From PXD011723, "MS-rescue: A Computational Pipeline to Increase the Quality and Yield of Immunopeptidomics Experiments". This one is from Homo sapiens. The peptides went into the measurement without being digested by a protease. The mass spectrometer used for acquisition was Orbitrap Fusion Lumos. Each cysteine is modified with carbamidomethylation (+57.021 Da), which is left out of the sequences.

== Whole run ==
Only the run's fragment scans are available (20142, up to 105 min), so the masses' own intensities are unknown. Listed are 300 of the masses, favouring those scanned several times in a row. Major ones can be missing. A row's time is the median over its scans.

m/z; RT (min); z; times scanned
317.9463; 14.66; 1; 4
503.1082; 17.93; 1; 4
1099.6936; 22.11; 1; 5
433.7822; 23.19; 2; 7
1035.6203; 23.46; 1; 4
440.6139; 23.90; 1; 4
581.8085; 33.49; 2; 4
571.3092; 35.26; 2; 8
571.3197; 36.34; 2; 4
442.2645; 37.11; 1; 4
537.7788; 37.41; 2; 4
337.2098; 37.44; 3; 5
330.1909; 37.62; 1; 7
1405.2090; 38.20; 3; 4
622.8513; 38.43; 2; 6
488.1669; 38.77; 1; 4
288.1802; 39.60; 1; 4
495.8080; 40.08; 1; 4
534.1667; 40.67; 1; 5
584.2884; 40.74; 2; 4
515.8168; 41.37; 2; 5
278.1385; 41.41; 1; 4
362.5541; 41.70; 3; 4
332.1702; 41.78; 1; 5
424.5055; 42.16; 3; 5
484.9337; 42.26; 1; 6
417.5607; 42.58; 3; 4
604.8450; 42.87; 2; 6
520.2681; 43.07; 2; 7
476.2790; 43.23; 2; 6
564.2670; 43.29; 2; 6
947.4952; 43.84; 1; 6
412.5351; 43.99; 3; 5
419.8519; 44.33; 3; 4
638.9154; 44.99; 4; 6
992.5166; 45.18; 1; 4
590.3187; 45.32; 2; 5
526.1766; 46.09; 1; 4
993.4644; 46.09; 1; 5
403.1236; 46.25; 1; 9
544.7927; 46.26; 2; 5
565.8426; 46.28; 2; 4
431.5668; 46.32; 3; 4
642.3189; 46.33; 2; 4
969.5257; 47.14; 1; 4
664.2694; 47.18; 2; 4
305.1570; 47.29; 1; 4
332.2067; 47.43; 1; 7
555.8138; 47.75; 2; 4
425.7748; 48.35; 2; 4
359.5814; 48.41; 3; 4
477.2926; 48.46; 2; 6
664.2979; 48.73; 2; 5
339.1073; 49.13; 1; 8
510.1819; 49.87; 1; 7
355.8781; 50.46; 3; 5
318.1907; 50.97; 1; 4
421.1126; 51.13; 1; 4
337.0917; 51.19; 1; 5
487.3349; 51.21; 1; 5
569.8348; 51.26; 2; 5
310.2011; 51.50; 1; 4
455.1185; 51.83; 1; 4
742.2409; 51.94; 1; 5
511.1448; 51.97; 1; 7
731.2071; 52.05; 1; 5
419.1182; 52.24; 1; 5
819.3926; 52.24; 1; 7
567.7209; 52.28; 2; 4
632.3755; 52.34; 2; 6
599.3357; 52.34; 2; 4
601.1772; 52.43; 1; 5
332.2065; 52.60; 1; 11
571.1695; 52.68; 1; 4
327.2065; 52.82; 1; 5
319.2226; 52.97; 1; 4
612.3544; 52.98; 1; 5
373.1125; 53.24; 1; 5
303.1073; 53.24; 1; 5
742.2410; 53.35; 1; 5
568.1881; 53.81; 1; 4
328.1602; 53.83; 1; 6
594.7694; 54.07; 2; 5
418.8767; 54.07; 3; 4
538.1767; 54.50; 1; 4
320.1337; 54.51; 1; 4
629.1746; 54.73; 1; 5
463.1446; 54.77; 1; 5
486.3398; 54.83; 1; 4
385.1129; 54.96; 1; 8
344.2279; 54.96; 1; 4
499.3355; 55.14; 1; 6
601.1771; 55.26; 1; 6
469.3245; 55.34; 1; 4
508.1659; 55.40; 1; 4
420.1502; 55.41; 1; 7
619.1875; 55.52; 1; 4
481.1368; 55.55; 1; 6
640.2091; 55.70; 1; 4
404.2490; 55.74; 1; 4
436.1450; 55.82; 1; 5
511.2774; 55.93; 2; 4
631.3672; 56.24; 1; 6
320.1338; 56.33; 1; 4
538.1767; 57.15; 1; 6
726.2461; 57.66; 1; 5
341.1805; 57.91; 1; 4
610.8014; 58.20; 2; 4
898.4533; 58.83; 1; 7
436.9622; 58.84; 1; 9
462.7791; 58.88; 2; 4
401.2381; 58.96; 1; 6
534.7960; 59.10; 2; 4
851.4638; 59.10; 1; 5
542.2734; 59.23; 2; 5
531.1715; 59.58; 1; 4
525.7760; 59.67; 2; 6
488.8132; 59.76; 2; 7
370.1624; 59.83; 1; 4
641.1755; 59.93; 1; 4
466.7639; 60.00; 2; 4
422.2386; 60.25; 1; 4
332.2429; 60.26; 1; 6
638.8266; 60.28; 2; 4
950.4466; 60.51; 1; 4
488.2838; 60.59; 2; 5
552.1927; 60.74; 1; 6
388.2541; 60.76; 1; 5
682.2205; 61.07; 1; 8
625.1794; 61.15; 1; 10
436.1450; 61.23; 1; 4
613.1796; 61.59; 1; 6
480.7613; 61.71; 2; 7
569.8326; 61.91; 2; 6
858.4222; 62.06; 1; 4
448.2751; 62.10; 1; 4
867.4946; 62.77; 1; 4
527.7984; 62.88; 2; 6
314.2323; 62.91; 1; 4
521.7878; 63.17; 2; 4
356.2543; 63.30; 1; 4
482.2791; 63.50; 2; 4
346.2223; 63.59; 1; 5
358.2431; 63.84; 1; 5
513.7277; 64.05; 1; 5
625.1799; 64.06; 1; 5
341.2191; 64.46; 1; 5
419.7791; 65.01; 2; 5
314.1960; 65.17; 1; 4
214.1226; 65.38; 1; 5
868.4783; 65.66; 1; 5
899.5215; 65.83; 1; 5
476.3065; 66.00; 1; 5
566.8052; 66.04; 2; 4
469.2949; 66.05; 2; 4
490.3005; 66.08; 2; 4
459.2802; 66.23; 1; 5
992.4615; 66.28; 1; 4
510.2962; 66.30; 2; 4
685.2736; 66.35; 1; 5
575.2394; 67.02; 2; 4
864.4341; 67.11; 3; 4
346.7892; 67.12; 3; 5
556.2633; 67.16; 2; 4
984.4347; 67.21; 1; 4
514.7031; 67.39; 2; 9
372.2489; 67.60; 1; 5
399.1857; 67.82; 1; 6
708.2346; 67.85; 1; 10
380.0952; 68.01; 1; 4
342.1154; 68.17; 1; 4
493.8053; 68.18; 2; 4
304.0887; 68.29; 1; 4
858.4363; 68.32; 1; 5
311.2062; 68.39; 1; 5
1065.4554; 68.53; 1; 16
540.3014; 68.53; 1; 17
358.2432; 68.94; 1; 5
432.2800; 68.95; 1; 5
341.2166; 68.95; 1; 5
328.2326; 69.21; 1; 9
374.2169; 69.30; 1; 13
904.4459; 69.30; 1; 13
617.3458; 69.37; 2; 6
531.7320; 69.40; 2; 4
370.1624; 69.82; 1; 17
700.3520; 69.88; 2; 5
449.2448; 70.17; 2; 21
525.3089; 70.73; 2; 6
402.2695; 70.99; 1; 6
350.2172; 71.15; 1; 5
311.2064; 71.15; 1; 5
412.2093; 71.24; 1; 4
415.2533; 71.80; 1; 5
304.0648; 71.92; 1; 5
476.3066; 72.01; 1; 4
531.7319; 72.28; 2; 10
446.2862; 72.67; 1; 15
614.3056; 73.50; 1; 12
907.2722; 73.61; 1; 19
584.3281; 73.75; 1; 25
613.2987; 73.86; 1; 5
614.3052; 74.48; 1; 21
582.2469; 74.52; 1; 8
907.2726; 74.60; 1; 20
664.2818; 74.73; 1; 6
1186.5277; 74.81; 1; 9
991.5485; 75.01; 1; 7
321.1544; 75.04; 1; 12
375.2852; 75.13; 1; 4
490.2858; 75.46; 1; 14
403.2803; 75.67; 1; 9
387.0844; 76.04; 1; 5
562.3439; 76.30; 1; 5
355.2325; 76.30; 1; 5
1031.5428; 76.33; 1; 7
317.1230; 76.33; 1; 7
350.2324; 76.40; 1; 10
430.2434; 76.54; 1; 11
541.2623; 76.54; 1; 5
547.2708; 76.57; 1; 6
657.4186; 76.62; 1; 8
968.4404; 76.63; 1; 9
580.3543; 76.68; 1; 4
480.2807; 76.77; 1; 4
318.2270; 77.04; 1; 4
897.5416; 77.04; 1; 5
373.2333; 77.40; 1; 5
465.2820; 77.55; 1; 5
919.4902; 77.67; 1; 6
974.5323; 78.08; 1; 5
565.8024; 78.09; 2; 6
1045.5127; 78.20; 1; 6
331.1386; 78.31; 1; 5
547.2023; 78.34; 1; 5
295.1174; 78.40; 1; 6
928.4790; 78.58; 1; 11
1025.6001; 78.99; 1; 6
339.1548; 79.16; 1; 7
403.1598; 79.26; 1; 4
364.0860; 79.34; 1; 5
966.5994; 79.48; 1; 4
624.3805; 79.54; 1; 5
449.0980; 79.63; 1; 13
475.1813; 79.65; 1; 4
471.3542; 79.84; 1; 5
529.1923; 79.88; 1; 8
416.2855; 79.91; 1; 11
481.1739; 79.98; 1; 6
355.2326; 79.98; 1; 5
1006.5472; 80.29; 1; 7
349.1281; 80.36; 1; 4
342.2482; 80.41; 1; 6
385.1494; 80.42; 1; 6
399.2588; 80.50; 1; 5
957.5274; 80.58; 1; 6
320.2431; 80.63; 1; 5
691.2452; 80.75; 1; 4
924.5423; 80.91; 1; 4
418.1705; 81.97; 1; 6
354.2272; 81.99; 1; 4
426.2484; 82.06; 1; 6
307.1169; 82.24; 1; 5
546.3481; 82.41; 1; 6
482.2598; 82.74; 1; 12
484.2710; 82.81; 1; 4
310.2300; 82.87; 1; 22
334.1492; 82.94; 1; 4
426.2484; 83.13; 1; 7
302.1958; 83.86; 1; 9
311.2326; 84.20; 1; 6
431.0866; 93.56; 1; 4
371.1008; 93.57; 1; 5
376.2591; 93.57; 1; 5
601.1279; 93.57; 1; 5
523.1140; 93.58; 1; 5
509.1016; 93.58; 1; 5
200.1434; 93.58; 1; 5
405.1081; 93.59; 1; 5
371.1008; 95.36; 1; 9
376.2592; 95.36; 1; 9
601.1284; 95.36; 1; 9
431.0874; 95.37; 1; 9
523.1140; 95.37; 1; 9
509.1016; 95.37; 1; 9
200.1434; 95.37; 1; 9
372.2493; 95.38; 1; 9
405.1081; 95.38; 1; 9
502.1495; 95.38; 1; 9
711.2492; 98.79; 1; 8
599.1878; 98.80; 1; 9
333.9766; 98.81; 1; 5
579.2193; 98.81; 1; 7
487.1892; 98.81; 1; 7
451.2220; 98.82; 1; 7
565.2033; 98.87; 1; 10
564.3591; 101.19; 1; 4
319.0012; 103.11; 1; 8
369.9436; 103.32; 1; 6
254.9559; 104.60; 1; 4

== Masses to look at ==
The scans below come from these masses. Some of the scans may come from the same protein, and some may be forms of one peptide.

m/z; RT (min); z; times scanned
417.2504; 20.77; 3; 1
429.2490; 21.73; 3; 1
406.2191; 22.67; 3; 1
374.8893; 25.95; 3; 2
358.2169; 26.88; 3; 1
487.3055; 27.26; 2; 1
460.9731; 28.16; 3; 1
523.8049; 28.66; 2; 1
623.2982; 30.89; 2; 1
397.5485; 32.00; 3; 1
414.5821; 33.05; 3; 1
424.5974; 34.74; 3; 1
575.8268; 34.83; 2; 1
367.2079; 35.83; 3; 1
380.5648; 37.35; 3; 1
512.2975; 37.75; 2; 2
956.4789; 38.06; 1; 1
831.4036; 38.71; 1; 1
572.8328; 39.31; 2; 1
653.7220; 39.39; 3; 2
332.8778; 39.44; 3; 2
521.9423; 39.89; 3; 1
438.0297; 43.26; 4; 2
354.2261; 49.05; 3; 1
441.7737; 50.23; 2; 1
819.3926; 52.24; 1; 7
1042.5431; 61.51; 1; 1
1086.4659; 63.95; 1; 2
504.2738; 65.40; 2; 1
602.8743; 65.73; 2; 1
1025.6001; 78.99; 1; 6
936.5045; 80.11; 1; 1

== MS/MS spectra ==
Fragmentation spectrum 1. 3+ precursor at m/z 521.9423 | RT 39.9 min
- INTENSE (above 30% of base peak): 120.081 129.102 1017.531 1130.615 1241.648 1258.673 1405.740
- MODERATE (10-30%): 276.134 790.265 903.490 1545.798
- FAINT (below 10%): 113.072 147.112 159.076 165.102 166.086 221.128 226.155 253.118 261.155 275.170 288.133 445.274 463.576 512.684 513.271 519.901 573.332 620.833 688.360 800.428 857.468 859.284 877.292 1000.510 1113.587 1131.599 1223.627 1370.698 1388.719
Proposed sequence: GTFQLNSKDQGLQK
Confidence: 99%
Also possible: none
Protein: Intermembrane lipid transfer protein VPS13C (VPS13C, Q709C8)
Ion assignments: y1 at 147.112, y2 at 275.170, y4 at 445.274, y5 at 573.332, y6 at 688.360, y8 at 903.490, y9 at 1017.531, y10 at 1130.615, y11 at 1258.673, y12 at 1405.740, b2 at 159.076, y1-H2O at 129.102, y9-NH3 at 1000.510, y10-NH3 at 1113.587, y11-NH3 at 1241.648, y11-H2O++ at 620.833, y12-NH3 at 1388.719, b3-H2O at 288.133, int. FQ at 276.134, F immonium at 120.081

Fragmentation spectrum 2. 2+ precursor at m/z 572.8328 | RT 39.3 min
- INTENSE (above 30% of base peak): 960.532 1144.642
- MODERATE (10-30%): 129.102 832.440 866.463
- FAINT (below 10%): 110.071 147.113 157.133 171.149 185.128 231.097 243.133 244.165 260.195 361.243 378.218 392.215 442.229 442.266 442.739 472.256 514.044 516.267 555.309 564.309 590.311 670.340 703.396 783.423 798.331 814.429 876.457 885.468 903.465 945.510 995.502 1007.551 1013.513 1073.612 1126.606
Proposed sequence: ALKELNDTLK
Confidence: 99%
Also possible: none
Protein: Coiled-coil domain-containing protein 138 (CCDC138, Q96M89)
Ion assignments: y1 at 147.113, y2 at 260.195, y3 at 361.243, y5 at 590.311, y6 at 703.396, y7 at 832.440, y8 at 960.532, y9 at 1073.612, b2 at 185.128, b4 at 442.266, b8 at 885.468, y1-H2O at 129.102, y7-H2O at 814.429, y8-NH3++ at 472.256, a2 at 157.133, p-NH3++ at 564.309

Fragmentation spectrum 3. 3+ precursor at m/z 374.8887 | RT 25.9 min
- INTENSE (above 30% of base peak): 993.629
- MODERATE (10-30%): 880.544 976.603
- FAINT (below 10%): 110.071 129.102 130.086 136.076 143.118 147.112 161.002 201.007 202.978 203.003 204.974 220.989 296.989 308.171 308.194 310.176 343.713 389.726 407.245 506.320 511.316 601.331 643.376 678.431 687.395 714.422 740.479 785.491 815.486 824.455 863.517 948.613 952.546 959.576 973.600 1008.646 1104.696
Proposed sequence: GLHHRLVYK
Confidence: 99%
Also possible: none
Protein: Lathosterol oxidase (SC5D, O75845)
Ion assignments: y1 at 147.112, y2 at 310.176, y5 at 678.431, y6 at 815.486, y7 at 952.546, b3 at 308.171, b5 at 601.331, b7++ at 407.245, y1-H2O at 129.102, y1-NH3 at 130.086, a2 at 143.118, int. HRLV at 506.320, H immonium at 110.071, Y immonium at 136.076

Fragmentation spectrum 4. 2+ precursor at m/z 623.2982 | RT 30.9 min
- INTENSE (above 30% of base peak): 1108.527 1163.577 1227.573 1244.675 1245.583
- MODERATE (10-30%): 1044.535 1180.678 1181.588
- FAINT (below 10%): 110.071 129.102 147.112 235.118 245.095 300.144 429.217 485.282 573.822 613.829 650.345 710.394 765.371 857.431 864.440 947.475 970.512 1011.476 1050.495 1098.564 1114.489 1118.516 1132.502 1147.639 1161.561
Proposed sequence: HPM[Oxidation]VDSSTSRL
Confidence: 99%
Also possible: none
Protein: Chitinase-3-like protein 2 (CHI3L2, Q15782)
Ion assignments: y6 at 650.345, y7 at 765.371, y8 at 864.440, y9 at 1011.476, y10 at 1108.527, b2 at 235.118, b10 at 1114.489, y9-CH4SO at 947.475, y10-CH4SO at 1044.535, b10-CH4SO at 1050.495, p at 1245.583, H immonium at 110.071

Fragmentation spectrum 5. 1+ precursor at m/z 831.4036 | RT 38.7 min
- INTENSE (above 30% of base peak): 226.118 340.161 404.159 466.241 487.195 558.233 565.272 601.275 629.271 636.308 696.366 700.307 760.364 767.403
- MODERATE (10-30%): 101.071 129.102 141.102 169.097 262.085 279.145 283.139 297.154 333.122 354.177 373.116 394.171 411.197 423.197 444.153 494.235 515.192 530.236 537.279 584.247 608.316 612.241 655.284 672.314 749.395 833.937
Proposed sequence: APQGGM[Oxidation]AAL
Confidence: 99%
Also possible: none
Protein: Alpha-adducin (ADD1, P35611)
Ion assignments: y8 at 760.364, b2 at 169.097, b3 at 297.154, b4 at 354.177, b5 at 411.197, b6 at 558.233, b7 at 629.271, b8 at 700.307, y8-CH4SO at 696.366, b5-NH3 at 394.171, b6-CH4SO at 494.235, b7-CH4SO at 565.272, b7-NH3 at 612.241, b8-CH4SO at 636.308, a2 at 141.102, a6 at 530.236, a7 at 601.275, a8 at 672.314, p-CH4SO at 767.403, int. GGM[Oxidation] at 262.085, int. PQG at 283.139, int. GGM[Oxidation]A at 333.122, int. PQGG at 340.161, int. PQGGM[Oxidation] at 487.195, Q immonium at 101.071

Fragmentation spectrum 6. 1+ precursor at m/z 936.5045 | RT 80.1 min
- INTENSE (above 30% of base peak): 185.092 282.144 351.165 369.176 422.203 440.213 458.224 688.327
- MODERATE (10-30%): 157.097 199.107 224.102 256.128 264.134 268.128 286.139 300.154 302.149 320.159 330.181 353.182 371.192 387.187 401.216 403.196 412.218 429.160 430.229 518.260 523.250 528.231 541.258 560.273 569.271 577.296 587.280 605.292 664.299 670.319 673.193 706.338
Proposed sequence: SPTTAFTVL
Confidence: 99%
Also possible: none
Protein: SH3KBP1-binding protein 1 (SHKBP1, Q8TBC3)
Ion assignments: b2 at 185.092, b3 at 286.139, b4 at 387.187, b5 at 458.224, b6 at 605.292, b7 at 706.338, b4-H2O at 369.176, b5-H2O at 440.213, b6-H2O at 587.280, b7-H2O at 688.327, a2 at 157.097, a5 at 430.229, a6 at 577.296, int. PT at 199.107, int. PTT-H2O at 282.144, int. PTT at 300.154, int. TAF-H2O at 302.149, int. TAF at 320.159, int. PTTA at 371.192, int. PTTAF at 518.260

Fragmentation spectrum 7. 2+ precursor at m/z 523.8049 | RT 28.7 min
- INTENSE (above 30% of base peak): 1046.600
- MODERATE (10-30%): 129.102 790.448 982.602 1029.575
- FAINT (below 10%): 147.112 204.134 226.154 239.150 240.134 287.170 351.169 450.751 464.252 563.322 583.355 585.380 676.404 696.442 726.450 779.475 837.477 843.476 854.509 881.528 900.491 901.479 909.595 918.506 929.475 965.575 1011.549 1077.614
Proposed sequence: KQNLVIM[Oxidation]GK
Confidence: 99%
Also possible: none
Protein: Dihydrofolate reductase (DHFR, P00374)
Ion assignments: y1 at 147.112, y2 at 204.134, y3 at 351.169, y4 at 464.252, y5 at 563.322, y6 at 676.404, y7 at 790.448, y8 at 918.506, b5 at 583.355, b6 at 696.442, b7 at 843.476, b8 at 900.491, b8++ at 450.751, y1-H2O at 129.102, y3-CH4SO at 287.170, y7-CH4SO at 726.450, y8-CH4SO at 854.509, y8-NH3 at 901.479, b2-H2O at 239.150, b2-NH3 at 240.134, b7-CH4SO at 779.475, p at 1046.600

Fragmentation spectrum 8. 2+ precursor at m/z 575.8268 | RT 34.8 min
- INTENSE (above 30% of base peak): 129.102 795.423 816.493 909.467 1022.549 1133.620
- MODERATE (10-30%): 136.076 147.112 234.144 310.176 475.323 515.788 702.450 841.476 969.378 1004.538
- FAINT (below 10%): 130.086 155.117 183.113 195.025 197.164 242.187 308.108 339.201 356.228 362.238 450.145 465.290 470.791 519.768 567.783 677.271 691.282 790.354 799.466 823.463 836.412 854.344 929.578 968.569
Proposed sequence: KINPTSSLYK
Confidence: 99%
Also possible: none
Protein: Centriole and centriolar satellite protein OFD1 (OFD1, O75665)
Ion assignments: y1 at 147.112, y2 at 310.176, y7 at 795.423, y8 at 909.467, y9 at 1022.549, b2 at 242.187, b3 at 356.228, b8 at 841.476, b9 at 1004.538, y1-H2O at 129.102, y1-NH3 at 130.086, b3-NH3 at 339.201, b8-H2O at 823.463, Y immonium at 136.076

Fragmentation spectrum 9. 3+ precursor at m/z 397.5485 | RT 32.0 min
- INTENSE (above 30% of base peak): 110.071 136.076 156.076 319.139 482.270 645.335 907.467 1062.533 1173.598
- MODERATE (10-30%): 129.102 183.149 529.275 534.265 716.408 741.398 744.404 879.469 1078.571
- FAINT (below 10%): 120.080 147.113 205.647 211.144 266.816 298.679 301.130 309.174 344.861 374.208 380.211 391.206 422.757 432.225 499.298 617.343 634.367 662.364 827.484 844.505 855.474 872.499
Proposed sequence: KVRDYPLYH
Confidence: 99%
Also possible: none
Protein: Tetratricopeptide repeat protein 21B (TTC21B, Q7Z4L5)
Ion assignments: y1 at 156.076, y2 at 319.139, y3 at 432.225, y4 at 529.275, y8 at 1062.533, b4 at 499.298, b5 at 662.364, b6++ at 380.211, b7 at 872.499, y2-H2O at 301.130, b2-NH3 at 211.144, b4-NH3 at 482.270, b5-NH3 at 645.335, b6-H2O at 741.398, b7-NH3 at 855.474, a5 at 634.367, a7 at 844.505, int. YPL at 374.208, int. VRDY at 534.265, H immonium at 110.071, Y immonium at 136.076

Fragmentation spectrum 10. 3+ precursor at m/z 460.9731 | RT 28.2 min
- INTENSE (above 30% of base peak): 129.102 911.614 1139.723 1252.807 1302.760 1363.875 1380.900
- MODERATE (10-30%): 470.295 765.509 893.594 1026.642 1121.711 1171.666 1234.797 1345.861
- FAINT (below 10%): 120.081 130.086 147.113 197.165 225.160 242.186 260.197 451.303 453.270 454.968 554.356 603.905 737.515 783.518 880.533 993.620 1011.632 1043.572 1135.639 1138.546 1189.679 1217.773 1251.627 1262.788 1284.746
Proposed sequence: KLIDPKRAKALK
Confidence: 99%
Also possible: none
Protein: Heterogeneous nuclear ribonucleoprotein D-like (HNRNPDL, O14979)
Ion assignments: y1 at 147.113, y2 at 260.197, y8 at 911.614, y9 at 1026.642, y10 at 1139.723, y11 at 1252.807, b2 at 242.186, b4 at 470.295, b10 at 1121.711, b11 at 1234.797, y1-H2O at 129.102, y1-NH3 at 130.086, b2-NH3 at 225.160, b4-NH3 at 453.270, b11-NH3 at 1217.773, p-H2O+++ at 454.968, p at 1380.900

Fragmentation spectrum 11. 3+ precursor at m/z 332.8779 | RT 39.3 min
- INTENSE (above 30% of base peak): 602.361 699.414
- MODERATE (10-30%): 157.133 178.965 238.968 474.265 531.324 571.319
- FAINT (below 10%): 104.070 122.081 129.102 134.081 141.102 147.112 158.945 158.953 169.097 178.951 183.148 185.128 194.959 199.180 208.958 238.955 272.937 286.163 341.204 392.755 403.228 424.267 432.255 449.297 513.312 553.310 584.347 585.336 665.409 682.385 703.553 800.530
Proposed sequence: ALLPAVREK
Confidence: 99%
Also possible: none
Protein: Zinc transporter ZIP3 (SLC39A3, Q9BRY0)
Ion assignments: y1 at 147.112, y3 at 432.255, y4 at 531.324, y5 at 602.361, y6 at 699.414, b2 at 185.128, y1-H2O at 129.102, y4-H2O at 513.312, y5-H2O at 584.347, y5-NH3 at 585.336, y6-NH3 at 682.385, y6-H2O++ at 341.204, a2 at 157.133, int. PA-CO at 141.102, int. PA at 169.097, int. PAVR at 424.267, int. PAVRE at 553.310

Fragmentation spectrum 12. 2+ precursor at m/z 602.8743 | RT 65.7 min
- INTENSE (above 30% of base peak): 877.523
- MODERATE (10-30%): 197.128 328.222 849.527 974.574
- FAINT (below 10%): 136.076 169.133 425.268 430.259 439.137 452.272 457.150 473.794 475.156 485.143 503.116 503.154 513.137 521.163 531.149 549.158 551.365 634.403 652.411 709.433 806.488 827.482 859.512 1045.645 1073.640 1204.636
Proposed sequence: APRIITGPAPVL
Confidence: 99%
Also possible: none
Protein: KH domain-containing RNA-binding protein QKI (QKI, Q96PU8)
Ion assignments: y3 at 328.222, b5 at 551.365, b6 at 652.411, b7 at 709.433, b8 at 806.488, b9 at 877.523, b10 at 974.574, b11 at 1073.640, b6-H2O at 634.403, b9-H2O at 859.512, b9-H2O++ at 430.259, a9 at 849.527, a11 at 1045.645, int. PV-CO at 169.133, int. PV at 197.128

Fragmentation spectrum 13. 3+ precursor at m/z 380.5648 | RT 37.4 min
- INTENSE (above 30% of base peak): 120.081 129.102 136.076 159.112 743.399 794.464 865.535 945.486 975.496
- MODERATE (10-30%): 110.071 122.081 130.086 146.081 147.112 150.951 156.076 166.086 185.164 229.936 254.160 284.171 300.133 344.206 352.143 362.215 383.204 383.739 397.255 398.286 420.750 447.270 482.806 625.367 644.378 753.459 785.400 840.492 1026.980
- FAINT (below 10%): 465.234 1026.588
Proposed sequence: SVISKIDLHK
Confidence: 99%
Also possible: none
Protein: ATPase family AAA domain-containing protein 2 (ATAD2, Q6PL18)
Ion assignments: y1 at 147.112, y2 at 284.171, y3 at 397.255, y5 at 625.367, y6 at 753.459, y7 at 840.492, y7++ at 420.750, y1-H2O at 129.102, y1-NH3 at 130.086, a2 at 159.112, H immonium at 110.071

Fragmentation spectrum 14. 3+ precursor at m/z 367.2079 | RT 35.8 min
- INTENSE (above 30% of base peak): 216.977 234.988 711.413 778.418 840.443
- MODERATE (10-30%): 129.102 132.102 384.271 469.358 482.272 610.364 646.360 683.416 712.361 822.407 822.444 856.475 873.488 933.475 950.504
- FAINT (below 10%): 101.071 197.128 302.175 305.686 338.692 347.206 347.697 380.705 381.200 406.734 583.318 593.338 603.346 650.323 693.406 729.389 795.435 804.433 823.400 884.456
Proposed sequence: KPRLDTEQL
Confidence: 99%
Also possible: none
Protein: Serine/threonine-protein kinase tousled-like 2 (TLK2, Q86UE8)
Ion assignments: y1 at 132.102, b5 at 610.364, b5++ at 305.686, b6 at 711.413, b5-NH3 at 593.338, b6-H2O at 693.406, b6-H2O++ at 347.206, b6-NH3++ at 347.697, b7-H2O at 822.444, b8-H2O at 950.504, a6 at 683.416, int. PRLD at 482.272, int. PRLDT at 583.318, int. PRLDTE at 712.361, Q immonium at 101.071

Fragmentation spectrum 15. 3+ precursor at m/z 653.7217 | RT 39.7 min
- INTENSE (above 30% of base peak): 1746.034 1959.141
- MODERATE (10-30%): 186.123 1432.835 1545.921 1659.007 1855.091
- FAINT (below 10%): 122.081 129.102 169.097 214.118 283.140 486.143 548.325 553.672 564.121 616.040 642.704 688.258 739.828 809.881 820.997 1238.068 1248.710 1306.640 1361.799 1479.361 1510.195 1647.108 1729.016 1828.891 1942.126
Proposed sequence: NVSLLALYKGKKERPRS
Confidence: 90%
Also possible: none
Protein: Small ribosomal subunit protein uS12 (RPS23, P62266)
Ion assignments: y10 at 1248.710, y11 at 1361.799, y12 at 1432.835, y13 at 1545.921, y14 at 1659.007, y14+++ at 553.672, y15 at 1746.034, b2 at 214.118, y14-H2O++ at 820.997, y15-NH3 at 1729.016, b3-H2O at 283.140, a2 at 186.123, p at 1959.141

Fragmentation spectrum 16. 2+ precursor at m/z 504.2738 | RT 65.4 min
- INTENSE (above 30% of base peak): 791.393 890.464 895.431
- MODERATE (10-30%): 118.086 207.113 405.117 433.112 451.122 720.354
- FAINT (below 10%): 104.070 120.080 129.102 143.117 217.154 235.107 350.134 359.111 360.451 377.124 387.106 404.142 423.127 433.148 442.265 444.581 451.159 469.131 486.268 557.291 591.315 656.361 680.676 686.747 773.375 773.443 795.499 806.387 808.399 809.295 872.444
Proposed sequence: SFDKLEAVV
Confidence: 99%
Also possible: none
Protein: Replication factor C subunit 4 (RFC4, P35249)
Ion assignments: y1 at 118.086, y2 at 217.154, y7 at 773.443, b2 at 235.107, b3 at 350.134, b5 at 591.315, b6 at 720.354, b7 at 791.393, b8 at 890.464, b7-H2O at 773.375, b8-H2O at 872.444, a2 at 207.113, int. KLEA at 442.265, F immonium at 120.080

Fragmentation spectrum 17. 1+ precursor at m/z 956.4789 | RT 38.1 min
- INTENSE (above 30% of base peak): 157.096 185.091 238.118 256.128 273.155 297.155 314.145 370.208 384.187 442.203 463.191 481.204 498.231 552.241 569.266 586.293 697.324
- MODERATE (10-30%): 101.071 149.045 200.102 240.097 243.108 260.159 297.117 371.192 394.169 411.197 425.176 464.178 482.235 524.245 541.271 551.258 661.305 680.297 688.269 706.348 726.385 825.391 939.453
Proposed sequence: SPAQNAQQL
Confidence: 99%
Also possible: none
Protein: Engulfment and cell motility protein 1 (ELMO1, Q92556)
Ion assignments: y2 at 260.159, b2 at 185.091, b3 at 256.128, b4 at 384.187, b5 at 498.231, b6 at 569.266, b7 at 697.324, y3-H2O at 370.208, b5-NH3 at 481.204, b6-H2O at 551.258, b6-NH3 at 552.241, b7-NH3 at 680.297, a2 at 157.096, a6 at 541.271, p-NH3 at 939.453, int. AQ at 200.102, int. QN at 243.108, int. PAQ at 297.155, int. AQN at 314.145, int. PAQN at 411.197, int. QNAQ at 442.203, int. PAQNA at 482.235, Q immonium at 101.071

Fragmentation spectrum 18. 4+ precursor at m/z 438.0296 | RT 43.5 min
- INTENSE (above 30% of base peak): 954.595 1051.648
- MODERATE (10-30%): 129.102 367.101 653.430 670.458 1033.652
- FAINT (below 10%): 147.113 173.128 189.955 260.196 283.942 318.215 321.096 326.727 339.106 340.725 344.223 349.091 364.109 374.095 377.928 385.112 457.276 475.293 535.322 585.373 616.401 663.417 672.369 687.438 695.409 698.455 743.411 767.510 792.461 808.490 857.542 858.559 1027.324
Proposed sequence: KLKQSLPPGLAVKELK
Confidence: 98%
Also possible: none
Protein: Large ribosomal subunit protein eL38 (RPL38, P63173)
Ion assignments: y1 at 147.113, y2 at 260.196, y5 at 616.401, y6 at 687.438, y6++ at 344.223, y8 at 857.542, y9 at 954.595, y10 at 1051.648, b5 at 585.373, b6 at 698.455, b9++ at 475.293, y1-H2O at 129.102, b6-H2O++ at 340.725, a6 at 670.458, int. LKQS at 457.276, int. PPGLAV at 535.322

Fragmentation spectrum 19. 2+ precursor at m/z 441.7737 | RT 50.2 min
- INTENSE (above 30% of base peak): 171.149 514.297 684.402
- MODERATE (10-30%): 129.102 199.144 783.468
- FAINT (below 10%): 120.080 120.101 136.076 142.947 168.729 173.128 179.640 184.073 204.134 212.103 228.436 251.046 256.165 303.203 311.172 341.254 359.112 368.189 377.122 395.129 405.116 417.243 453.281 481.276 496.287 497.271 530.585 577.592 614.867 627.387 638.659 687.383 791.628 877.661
Proposed sequence: VVGLPNVGK
Confidence: 99%
Also possible: none
Protein: Guanine nucleotide-binding protein-like 3-like protein (GNL3L, Q9NVN8)
Ion assignments: y2 at 204.134, y3 at 303.203, y4 at 417.243, y5 at 514.297, y6 at 627.387, y7 at 684.402, y8 at 783.468, b2 at 199.144, b3 at 256.165, y1-H2O at 129.102, y5-NH3 at 497.271, a2 at 171.149, int. PN at 212.103, int. PNV at 311.172, int. PNVG at 368.189

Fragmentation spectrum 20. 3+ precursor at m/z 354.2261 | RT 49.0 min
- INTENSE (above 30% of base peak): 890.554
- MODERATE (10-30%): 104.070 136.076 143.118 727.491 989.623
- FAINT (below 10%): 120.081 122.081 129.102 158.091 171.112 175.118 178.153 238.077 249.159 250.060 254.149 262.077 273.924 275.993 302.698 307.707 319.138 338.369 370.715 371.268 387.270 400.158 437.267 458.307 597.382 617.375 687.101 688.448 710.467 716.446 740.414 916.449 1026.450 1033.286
Proposed sequence: AVYLRALVR
Confidence: 99%
Also possible: none
Protein: Zinc finger CCCH domain-containing protein 7A (ZC3H7A, Q8IWR0)
Ion assignments: y1 at 175.118, y3 at 387.270, y4 at 458.307, y5++ at 307.707, y6 at 727.491, y7 at 890.554, y8 at 989.623, b2 at 171.112, y1-NH3 at 158.091, y5-NH3 at 597.382, y6-NH3 at 710.467, y7-NH3++ at 437.267, a2 at 143.118, Y immonium at 136.076

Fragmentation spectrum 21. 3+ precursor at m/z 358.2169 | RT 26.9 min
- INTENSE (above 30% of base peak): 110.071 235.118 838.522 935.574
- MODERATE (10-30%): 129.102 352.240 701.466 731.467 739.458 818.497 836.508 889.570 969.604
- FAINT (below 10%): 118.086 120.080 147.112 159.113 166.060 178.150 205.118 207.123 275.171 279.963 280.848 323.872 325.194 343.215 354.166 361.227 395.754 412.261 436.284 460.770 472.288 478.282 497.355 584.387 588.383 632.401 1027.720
Proposed sequence: HPHLRKVSV
Confidence: 98%
Also possible: none
Protein: Neurofibromin (NF1, P21359)
Ion assignments: y1 at 118.086, y2 at 205.118, y5 at 588.383, y6 at 701.466, y7 at 838.522, y8 at 935.574, b2 at 235.118, b8++ at 478.282, b3-H2O at 354.166, a2 at 207.123, int. LRKV at 497.355, int. PHLRK at 632.401, int. PHLRKV at 731.467, H immonium at 110.071

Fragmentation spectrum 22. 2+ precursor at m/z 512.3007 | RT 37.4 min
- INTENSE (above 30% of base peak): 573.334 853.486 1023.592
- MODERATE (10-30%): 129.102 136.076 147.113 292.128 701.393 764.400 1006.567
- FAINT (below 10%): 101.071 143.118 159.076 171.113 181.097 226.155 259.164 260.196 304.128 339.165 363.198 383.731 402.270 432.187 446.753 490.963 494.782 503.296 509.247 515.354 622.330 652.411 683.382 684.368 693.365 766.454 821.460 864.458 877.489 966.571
Proposed sequence: GLSNHIAALK
Confidence: 99%
Also possible: none
Protein: ATPase family AAA domain-containing protein 2 (ATAD2, Q6PL18)
Ion assignments: y1 at 147.113, y2 at 260.196, y4 at 402.270, y5 at 515.354, y6 at 652.411, y7 at 766.454, y7++ at 383.731, y8 at 853.486, y9 at 966.571, b2 at 171.113, b5 at 509.247, b6 at 622.330, b7 at 693.365, b8 at 764.400, b9 at 877.489, y1-H2O at 129.102, a2 at 143.118, p-H2O++ at 503.296, p at 1023.592
Apparently also in the isolation window: GTYQPLSTR (2+), giving b2 at 159.076, y3 at 363.198, y5 at 573.334, y6 at 701.393, y7 at 864.458

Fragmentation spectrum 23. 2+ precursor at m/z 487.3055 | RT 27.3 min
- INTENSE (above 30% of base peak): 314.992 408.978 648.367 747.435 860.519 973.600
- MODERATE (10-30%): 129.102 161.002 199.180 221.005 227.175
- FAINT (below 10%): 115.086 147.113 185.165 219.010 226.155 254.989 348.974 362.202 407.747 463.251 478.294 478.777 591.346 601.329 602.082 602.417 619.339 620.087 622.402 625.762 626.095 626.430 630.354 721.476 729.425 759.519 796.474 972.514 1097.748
Proposed sequence: ILVGKTGTGK
Confidence: 99%
Also possible: none
Protein: GTPase IMAP family member 2 (GIMAP2, Q9UG22)
Ion assignments: y1 at 147.113, y4 at 362.202, y5 at 463.251, y6 at 591.346, y7 at 648.367, y8 at 747.435, y9 at 860.519, b2 at 227.175, y1-H2O at 129.102, y7-H2O at 630.354, y8-H2O at 729.425, a2 at 199.180, p at 973.600

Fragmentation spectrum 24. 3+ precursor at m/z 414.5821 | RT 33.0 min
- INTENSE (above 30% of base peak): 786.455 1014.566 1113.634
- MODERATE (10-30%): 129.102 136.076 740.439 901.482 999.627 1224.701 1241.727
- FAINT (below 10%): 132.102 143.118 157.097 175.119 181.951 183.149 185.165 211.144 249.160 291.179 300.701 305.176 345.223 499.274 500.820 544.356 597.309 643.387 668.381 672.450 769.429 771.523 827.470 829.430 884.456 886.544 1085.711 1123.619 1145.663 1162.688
Proposed sequence: KVIDGERVIGR
Confidence: 99%
Also possible: none
Protein: Leucine-rich repeat-containing protein 61 (LRRC61, Q9BV99)
Ion assignments: y1 at 175.119, y3 at 345.223, y5++ at 300.701, y7 at 786.455, y8 at 901.482, y9 at 1014.566, y10 at 1113.634, y7-NH3 at 769.429, y8-NH3 at 884.456, y9-NH3++ at 499.274, b2-NH3 at 211.144, p at 1241.727

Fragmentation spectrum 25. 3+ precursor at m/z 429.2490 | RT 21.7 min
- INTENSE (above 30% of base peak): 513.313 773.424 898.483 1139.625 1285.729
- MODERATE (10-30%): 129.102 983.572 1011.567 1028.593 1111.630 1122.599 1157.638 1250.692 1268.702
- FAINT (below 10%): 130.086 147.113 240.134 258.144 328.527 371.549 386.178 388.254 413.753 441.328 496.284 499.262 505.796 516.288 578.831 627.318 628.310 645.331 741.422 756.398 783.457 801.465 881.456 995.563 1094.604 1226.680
Proposed sequence: RLKDNRDLQK
Confidence: 99%
Also possible: none
Protein: Spectrin beta chain, non-erythrocytic 1 (SPTBN1, Q01082)
Ion assignments: y1 at 147.113, y3 at 388.254, y6 at 773.424, b4 at 513.313, b6 at 783.457, b7 at 898.483, b8 at 1011.567, b9 at 1139.625, y1-H2O at 129.102, y1-NH3 at 130.086, y2-NH3 at 258.144, y6-NH3 at 756.398, y9-H2O at 1111.630, b4-NH3 at 496.284, b7-NH3 at 881.456, b9-NH3 at 1122.599, a8 at 983.572, p at 1285.729, int. DNR at 386.178, int. NRDL at 499.262

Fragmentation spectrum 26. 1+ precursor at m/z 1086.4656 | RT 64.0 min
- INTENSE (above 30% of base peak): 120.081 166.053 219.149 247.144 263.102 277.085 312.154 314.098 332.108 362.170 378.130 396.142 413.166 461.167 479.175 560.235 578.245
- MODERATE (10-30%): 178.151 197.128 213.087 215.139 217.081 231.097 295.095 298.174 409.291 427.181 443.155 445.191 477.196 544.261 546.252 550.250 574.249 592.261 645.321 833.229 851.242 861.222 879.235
Proposed sequence: VFDDTITEM[Oxidation]
Confidence: 99%
Also possible: none
Protein: Probable E3 ubiquitin-protein ligase HERC1 (HERC1, Q15751)
Ion assignments: y1 at 166.053, y2 at 295.095, y3 at 396.142, b2 at 247.144, b3 at 362.170, b4 at 477.196, b5 at 578.245, y2-CH4SO at 231.097, y2-H2O at 277.085, y3-H2O at 378.130, y5-H2O at 592.261, b5-H2O at 560.235, a2 at 219.149, a5 at 550.250, int. DDT-H2O at 314.098, int. DDT at 332.108, int. DDTI at 445.191, int. FDDT at 479.175, F immonium at 120.081

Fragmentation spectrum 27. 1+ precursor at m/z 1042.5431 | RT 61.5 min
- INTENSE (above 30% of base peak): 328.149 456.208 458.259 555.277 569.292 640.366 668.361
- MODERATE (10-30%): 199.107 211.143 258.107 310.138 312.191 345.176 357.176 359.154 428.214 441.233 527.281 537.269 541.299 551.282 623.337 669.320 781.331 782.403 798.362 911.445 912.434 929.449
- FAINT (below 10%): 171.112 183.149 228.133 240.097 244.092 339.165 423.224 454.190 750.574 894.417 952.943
Proposed sequence: IPTEQVNEL
Confidence: 98%
Also possible: none
Protein: Transmembrane protein 106C (TMEM106C, Q9BVX2)
Ion assignments: y8 at 929.449, b2 at 211.143, b3 at 312.191, b4 at 441.233, b5 at 569.292, b6 at 668.361, b7 at 782.403, b8 at 911.445, y3-H2O at 357.176, y8-NH3 at 912.434, b4-H2O at 423.224, b5-H2O at 551.282, b8-NH3 at 894.417, a2 at 183.149, a5 at 541.299, a6 at 640.366, int. PTE-H2O at 310.138, int. PTE at 328.149, int. TEQ at 359.154, int. PTEQ at 456.208, int. PTEQV at 555.277, int. PTEQVN at 669.320

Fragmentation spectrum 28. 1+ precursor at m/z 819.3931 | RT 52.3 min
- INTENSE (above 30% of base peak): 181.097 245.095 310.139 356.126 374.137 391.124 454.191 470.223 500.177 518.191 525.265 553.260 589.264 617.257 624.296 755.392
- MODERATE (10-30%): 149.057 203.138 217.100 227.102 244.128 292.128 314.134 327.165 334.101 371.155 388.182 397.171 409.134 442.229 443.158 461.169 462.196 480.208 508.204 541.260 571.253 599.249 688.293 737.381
Proposed sequence: M[Oxidation]PESGVAL
Confidence: 98%
Also possible: none
Protein: Mitofusin-1 (MFN1, Q8IWA4)
Ion assignments: y2 at 203.138, b2 at 245.095, b3 at 374.137, b4 at 461.169, b5 at 518.191, b6 at 617.257, b7 at 688.293, b2-CH4SO at 181.097, b3-CH4SO at 310.139, b4-CH4SO at 397.171, b4-H2O at 443.158, b5-CH4SO at 454.191, b5-H2O at 500.177, b6-CH4SO at 553.260, b6-H2O at 599.249, b7-CH4SO at 624.296, a2 at 217.100, a6 at 589.264, p-CH4SO at 755.392, int. SGV at 244.128, int. PES at 314.134, int. PESG at 371.155, int. PESGV at 470.223, int. PESGVA at 541.260

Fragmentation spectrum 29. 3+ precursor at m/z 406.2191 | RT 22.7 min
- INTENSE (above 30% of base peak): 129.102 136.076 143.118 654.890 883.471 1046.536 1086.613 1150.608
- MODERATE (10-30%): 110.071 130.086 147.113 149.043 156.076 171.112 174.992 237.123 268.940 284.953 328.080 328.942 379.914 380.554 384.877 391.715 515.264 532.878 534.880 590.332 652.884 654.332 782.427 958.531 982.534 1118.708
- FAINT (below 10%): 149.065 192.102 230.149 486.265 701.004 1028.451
Proposed sequence: AVYTKMM[Oxidation]TKK
Confidence: 60%
Also possible: AVYTKM[Oxidation]MTKK - 40%
Protein: Glucose-6-phosphate 1-dehydrogenase (G6PD, P11413)
Ion assignments (best match): y1 at 147.113, y5 at 654.332, y6 at 782.427, y6++ at 391.715, y7 at 883.471, y8 at 1046.536, b2 at 171.112, y1-H2O at 129.102, y1-NH3 at 130.086, y5-CH4SO at 590.332, y8-CH4SO at 982.534, y8-NH3++ at 515.264, a2 at 143.118, Y immonium at 136.076

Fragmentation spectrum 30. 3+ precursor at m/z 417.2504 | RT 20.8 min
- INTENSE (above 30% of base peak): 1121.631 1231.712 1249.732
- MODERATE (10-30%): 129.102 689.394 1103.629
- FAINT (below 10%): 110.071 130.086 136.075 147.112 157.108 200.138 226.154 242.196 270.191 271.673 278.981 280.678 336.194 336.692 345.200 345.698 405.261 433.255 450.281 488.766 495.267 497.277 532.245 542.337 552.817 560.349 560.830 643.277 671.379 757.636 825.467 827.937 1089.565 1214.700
Proposed sequence: RLYKEERKK
Confidence: 99%
Also possible: none
Protein: Ankyrin repeat domain-containing protein 11 (ANKRD11, Q6UB99)
Ion assignments: y1 at 147.112, y4 at 560.349, y4++ at 280.678, y5 at 689.394, y5++ at 345.200, b2 at 270.191, b3 at 433.255, b5++ at 345.698, b8 at 1103.629, y1-H2O at 129.102, y1-NH3 at 130.086, y4-H2O at 542.337, y4-H2O++ at 271.673, y5-H2O at 671.379, y5-H2O++ at 336.194, b5-H2O++ at 336.692, a2 at 242.196, a3 at 405.261, p at 1249.732, Y immonium at 136.075

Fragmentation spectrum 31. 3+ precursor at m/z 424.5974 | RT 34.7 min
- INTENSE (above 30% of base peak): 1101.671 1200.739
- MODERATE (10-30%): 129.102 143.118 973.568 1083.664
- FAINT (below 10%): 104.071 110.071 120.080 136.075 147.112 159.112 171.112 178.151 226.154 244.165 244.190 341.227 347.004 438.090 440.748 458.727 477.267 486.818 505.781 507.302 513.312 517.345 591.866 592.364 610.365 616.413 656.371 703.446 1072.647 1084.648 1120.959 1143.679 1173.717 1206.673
Proposed sequence: AVERLSVLRTK
Confidence: 99%
Also possible: none
Protein: UBX domain-containing protein 6 (UBXN6, Q9BZV1)
Ion assignments: y1 at 147.112, y4 at 517.345, y5 at 616.413, y6 at 703.446, y8++ at 486.818, y9 at 1101.671, y10 at 1200.739, b2 at 171.112, b6 at 656.371, y1-H2O at 129.102, y9-H2O at 1083.664, y9-NH3 at 1084.648, y10-H2O++ at 591.866, y10-NH3++ at 592.364, a2 at 143.118

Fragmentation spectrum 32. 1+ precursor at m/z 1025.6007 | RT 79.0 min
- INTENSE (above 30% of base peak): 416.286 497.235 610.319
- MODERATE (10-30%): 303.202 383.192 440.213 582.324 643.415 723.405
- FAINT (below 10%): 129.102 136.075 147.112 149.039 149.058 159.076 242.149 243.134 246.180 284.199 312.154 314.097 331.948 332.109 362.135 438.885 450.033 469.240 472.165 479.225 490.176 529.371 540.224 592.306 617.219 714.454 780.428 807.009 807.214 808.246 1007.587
Proposed sequence: [Gln->pyro-Glu]-QSLAGGIIGVK
Confidence: 99%
Also possible: none
Protein: Heterogeneous nuclear ribonucleoprotein K (HNRNPK, P61978)
Ion assignments: y1 at 147.112, y2 at 246.180, y3 at 303.202, y4 at 416.286, y5 at 529.371, y7 at 643.415, y8 at 714.454, b3 at 312.154, b4 at 383.192, b5 at 440.213, b6 at 497.235, b7 at 610.319, b8 at 723.405, b9 at 780.428, y1-H2O at 129.102, b6-H2O at 479.225, b7-H2O at 592.306, a6 at 469.240, a7 at 582.324, p-H2O at 1007.587, int. LAG at 242.149, int. GII at 284.199

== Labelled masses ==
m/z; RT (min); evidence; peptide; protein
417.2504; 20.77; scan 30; RLYKEERKK; ANKRD11
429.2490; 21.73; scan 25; RLKDNRDLQK; SPTBN1
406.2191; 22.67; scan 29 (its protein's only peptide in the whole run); AVYTKMM[Oxidation]TKK (site uncertain); G6PD (rests on one peptide)
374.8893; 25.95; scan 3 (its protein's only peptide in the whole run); GLHHRLVYK; SC5D (rests on one peptide)
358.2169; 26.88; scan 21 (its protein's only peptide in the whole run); HPHLRKVSV; NF1 (rests on one peptide)
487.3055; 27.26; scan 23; ILVGKTGTGK; GIMAP2
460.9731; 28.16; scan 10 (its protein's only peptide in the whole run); KLIDPKRAKALK; HNRNPDL (rests on one peptide)
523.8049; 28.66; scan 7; KQNLVIM[Oxidation]GK; DHFR
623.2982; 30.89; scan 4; HPM[Oxidation]VDSSTSRL; CHI3L2
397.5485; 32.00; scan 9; KVRDYPLYH; TTC21B
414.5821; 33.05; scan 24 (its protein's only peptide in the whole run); KVIDGERVIGR; LRRC61 (rests on one peptide)
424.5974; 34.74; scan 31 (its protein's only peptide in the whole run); AVERLSVLRTK; UBXN6 (rests on one peptide)
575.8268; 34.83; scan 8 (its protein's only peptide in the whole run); KINPTSSLYK; OFD1 (rests on one peptide)
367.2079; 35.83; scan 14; KPRLDTEQL; TLK2
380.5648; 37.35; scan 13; SVISKIDLHK; ATAD2
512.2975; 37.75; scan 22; GLSNHIAALK; ATAD2
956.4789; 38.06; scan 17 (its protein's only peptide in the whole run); SPAQNAQQL; ELMO1 (rests on one peptide)
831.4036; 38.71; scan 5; APQGGM[Oxidation]AAL; ADD1
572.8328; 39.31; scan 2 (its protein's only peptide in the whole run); ALKELNDTLK; CCDC138 (rests on one peptide)
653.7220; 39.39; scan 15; NVSLLALYKGKKERPRS; RPS23
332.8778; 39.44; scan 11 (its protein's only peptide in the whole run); ALLPAVREK; SLC39A3 (rests on one peptide)
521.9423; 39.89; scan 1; GTFQLNSKDQGLQK; VPS13C
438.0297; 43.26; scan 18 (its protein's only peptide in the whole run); KLKQSLPPGLAVKELK; RPL38 (rests on one peptide)
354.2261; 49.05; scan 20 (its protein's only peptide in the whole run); AVYLRALVR; ZC3H7A (rests on one peptide)
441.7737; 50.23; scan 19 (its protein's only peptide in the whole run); VVGLPNVGK; GNL3L (rests on one peptide)
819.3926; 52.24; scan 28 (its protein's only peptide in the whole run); M[Oxidation]PESGVAL; MFN1 (rests on one peptide)
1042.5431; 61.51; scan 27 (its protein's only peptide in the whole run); IPTEQVNEL; TMEM106C (rests on one peptide)
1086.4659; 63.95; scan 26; VFDDTITEM[Oxidation]; HERC1
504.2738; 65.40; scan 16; SFDKLEAVV; RFC4
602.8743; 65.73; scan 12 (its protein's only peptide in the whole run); APRIITGPAPVL; QKI (rests on one peptide)
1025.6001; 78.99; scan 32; [Gln->pyro-Glu]-QSLAGGIIGVK; HNRNPK
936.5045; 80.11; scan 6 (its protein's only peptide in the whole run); SPTTAFTVL; SHKBP1 (rests on one peptide)

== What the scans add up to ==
- Scans 13 and 22: 2 peptides of ATPase family AAA domain-containing protein 2 (ATAD2, Q6PL18). These scans cover residues 430-439 and 1033-1042 of its 1390 residues.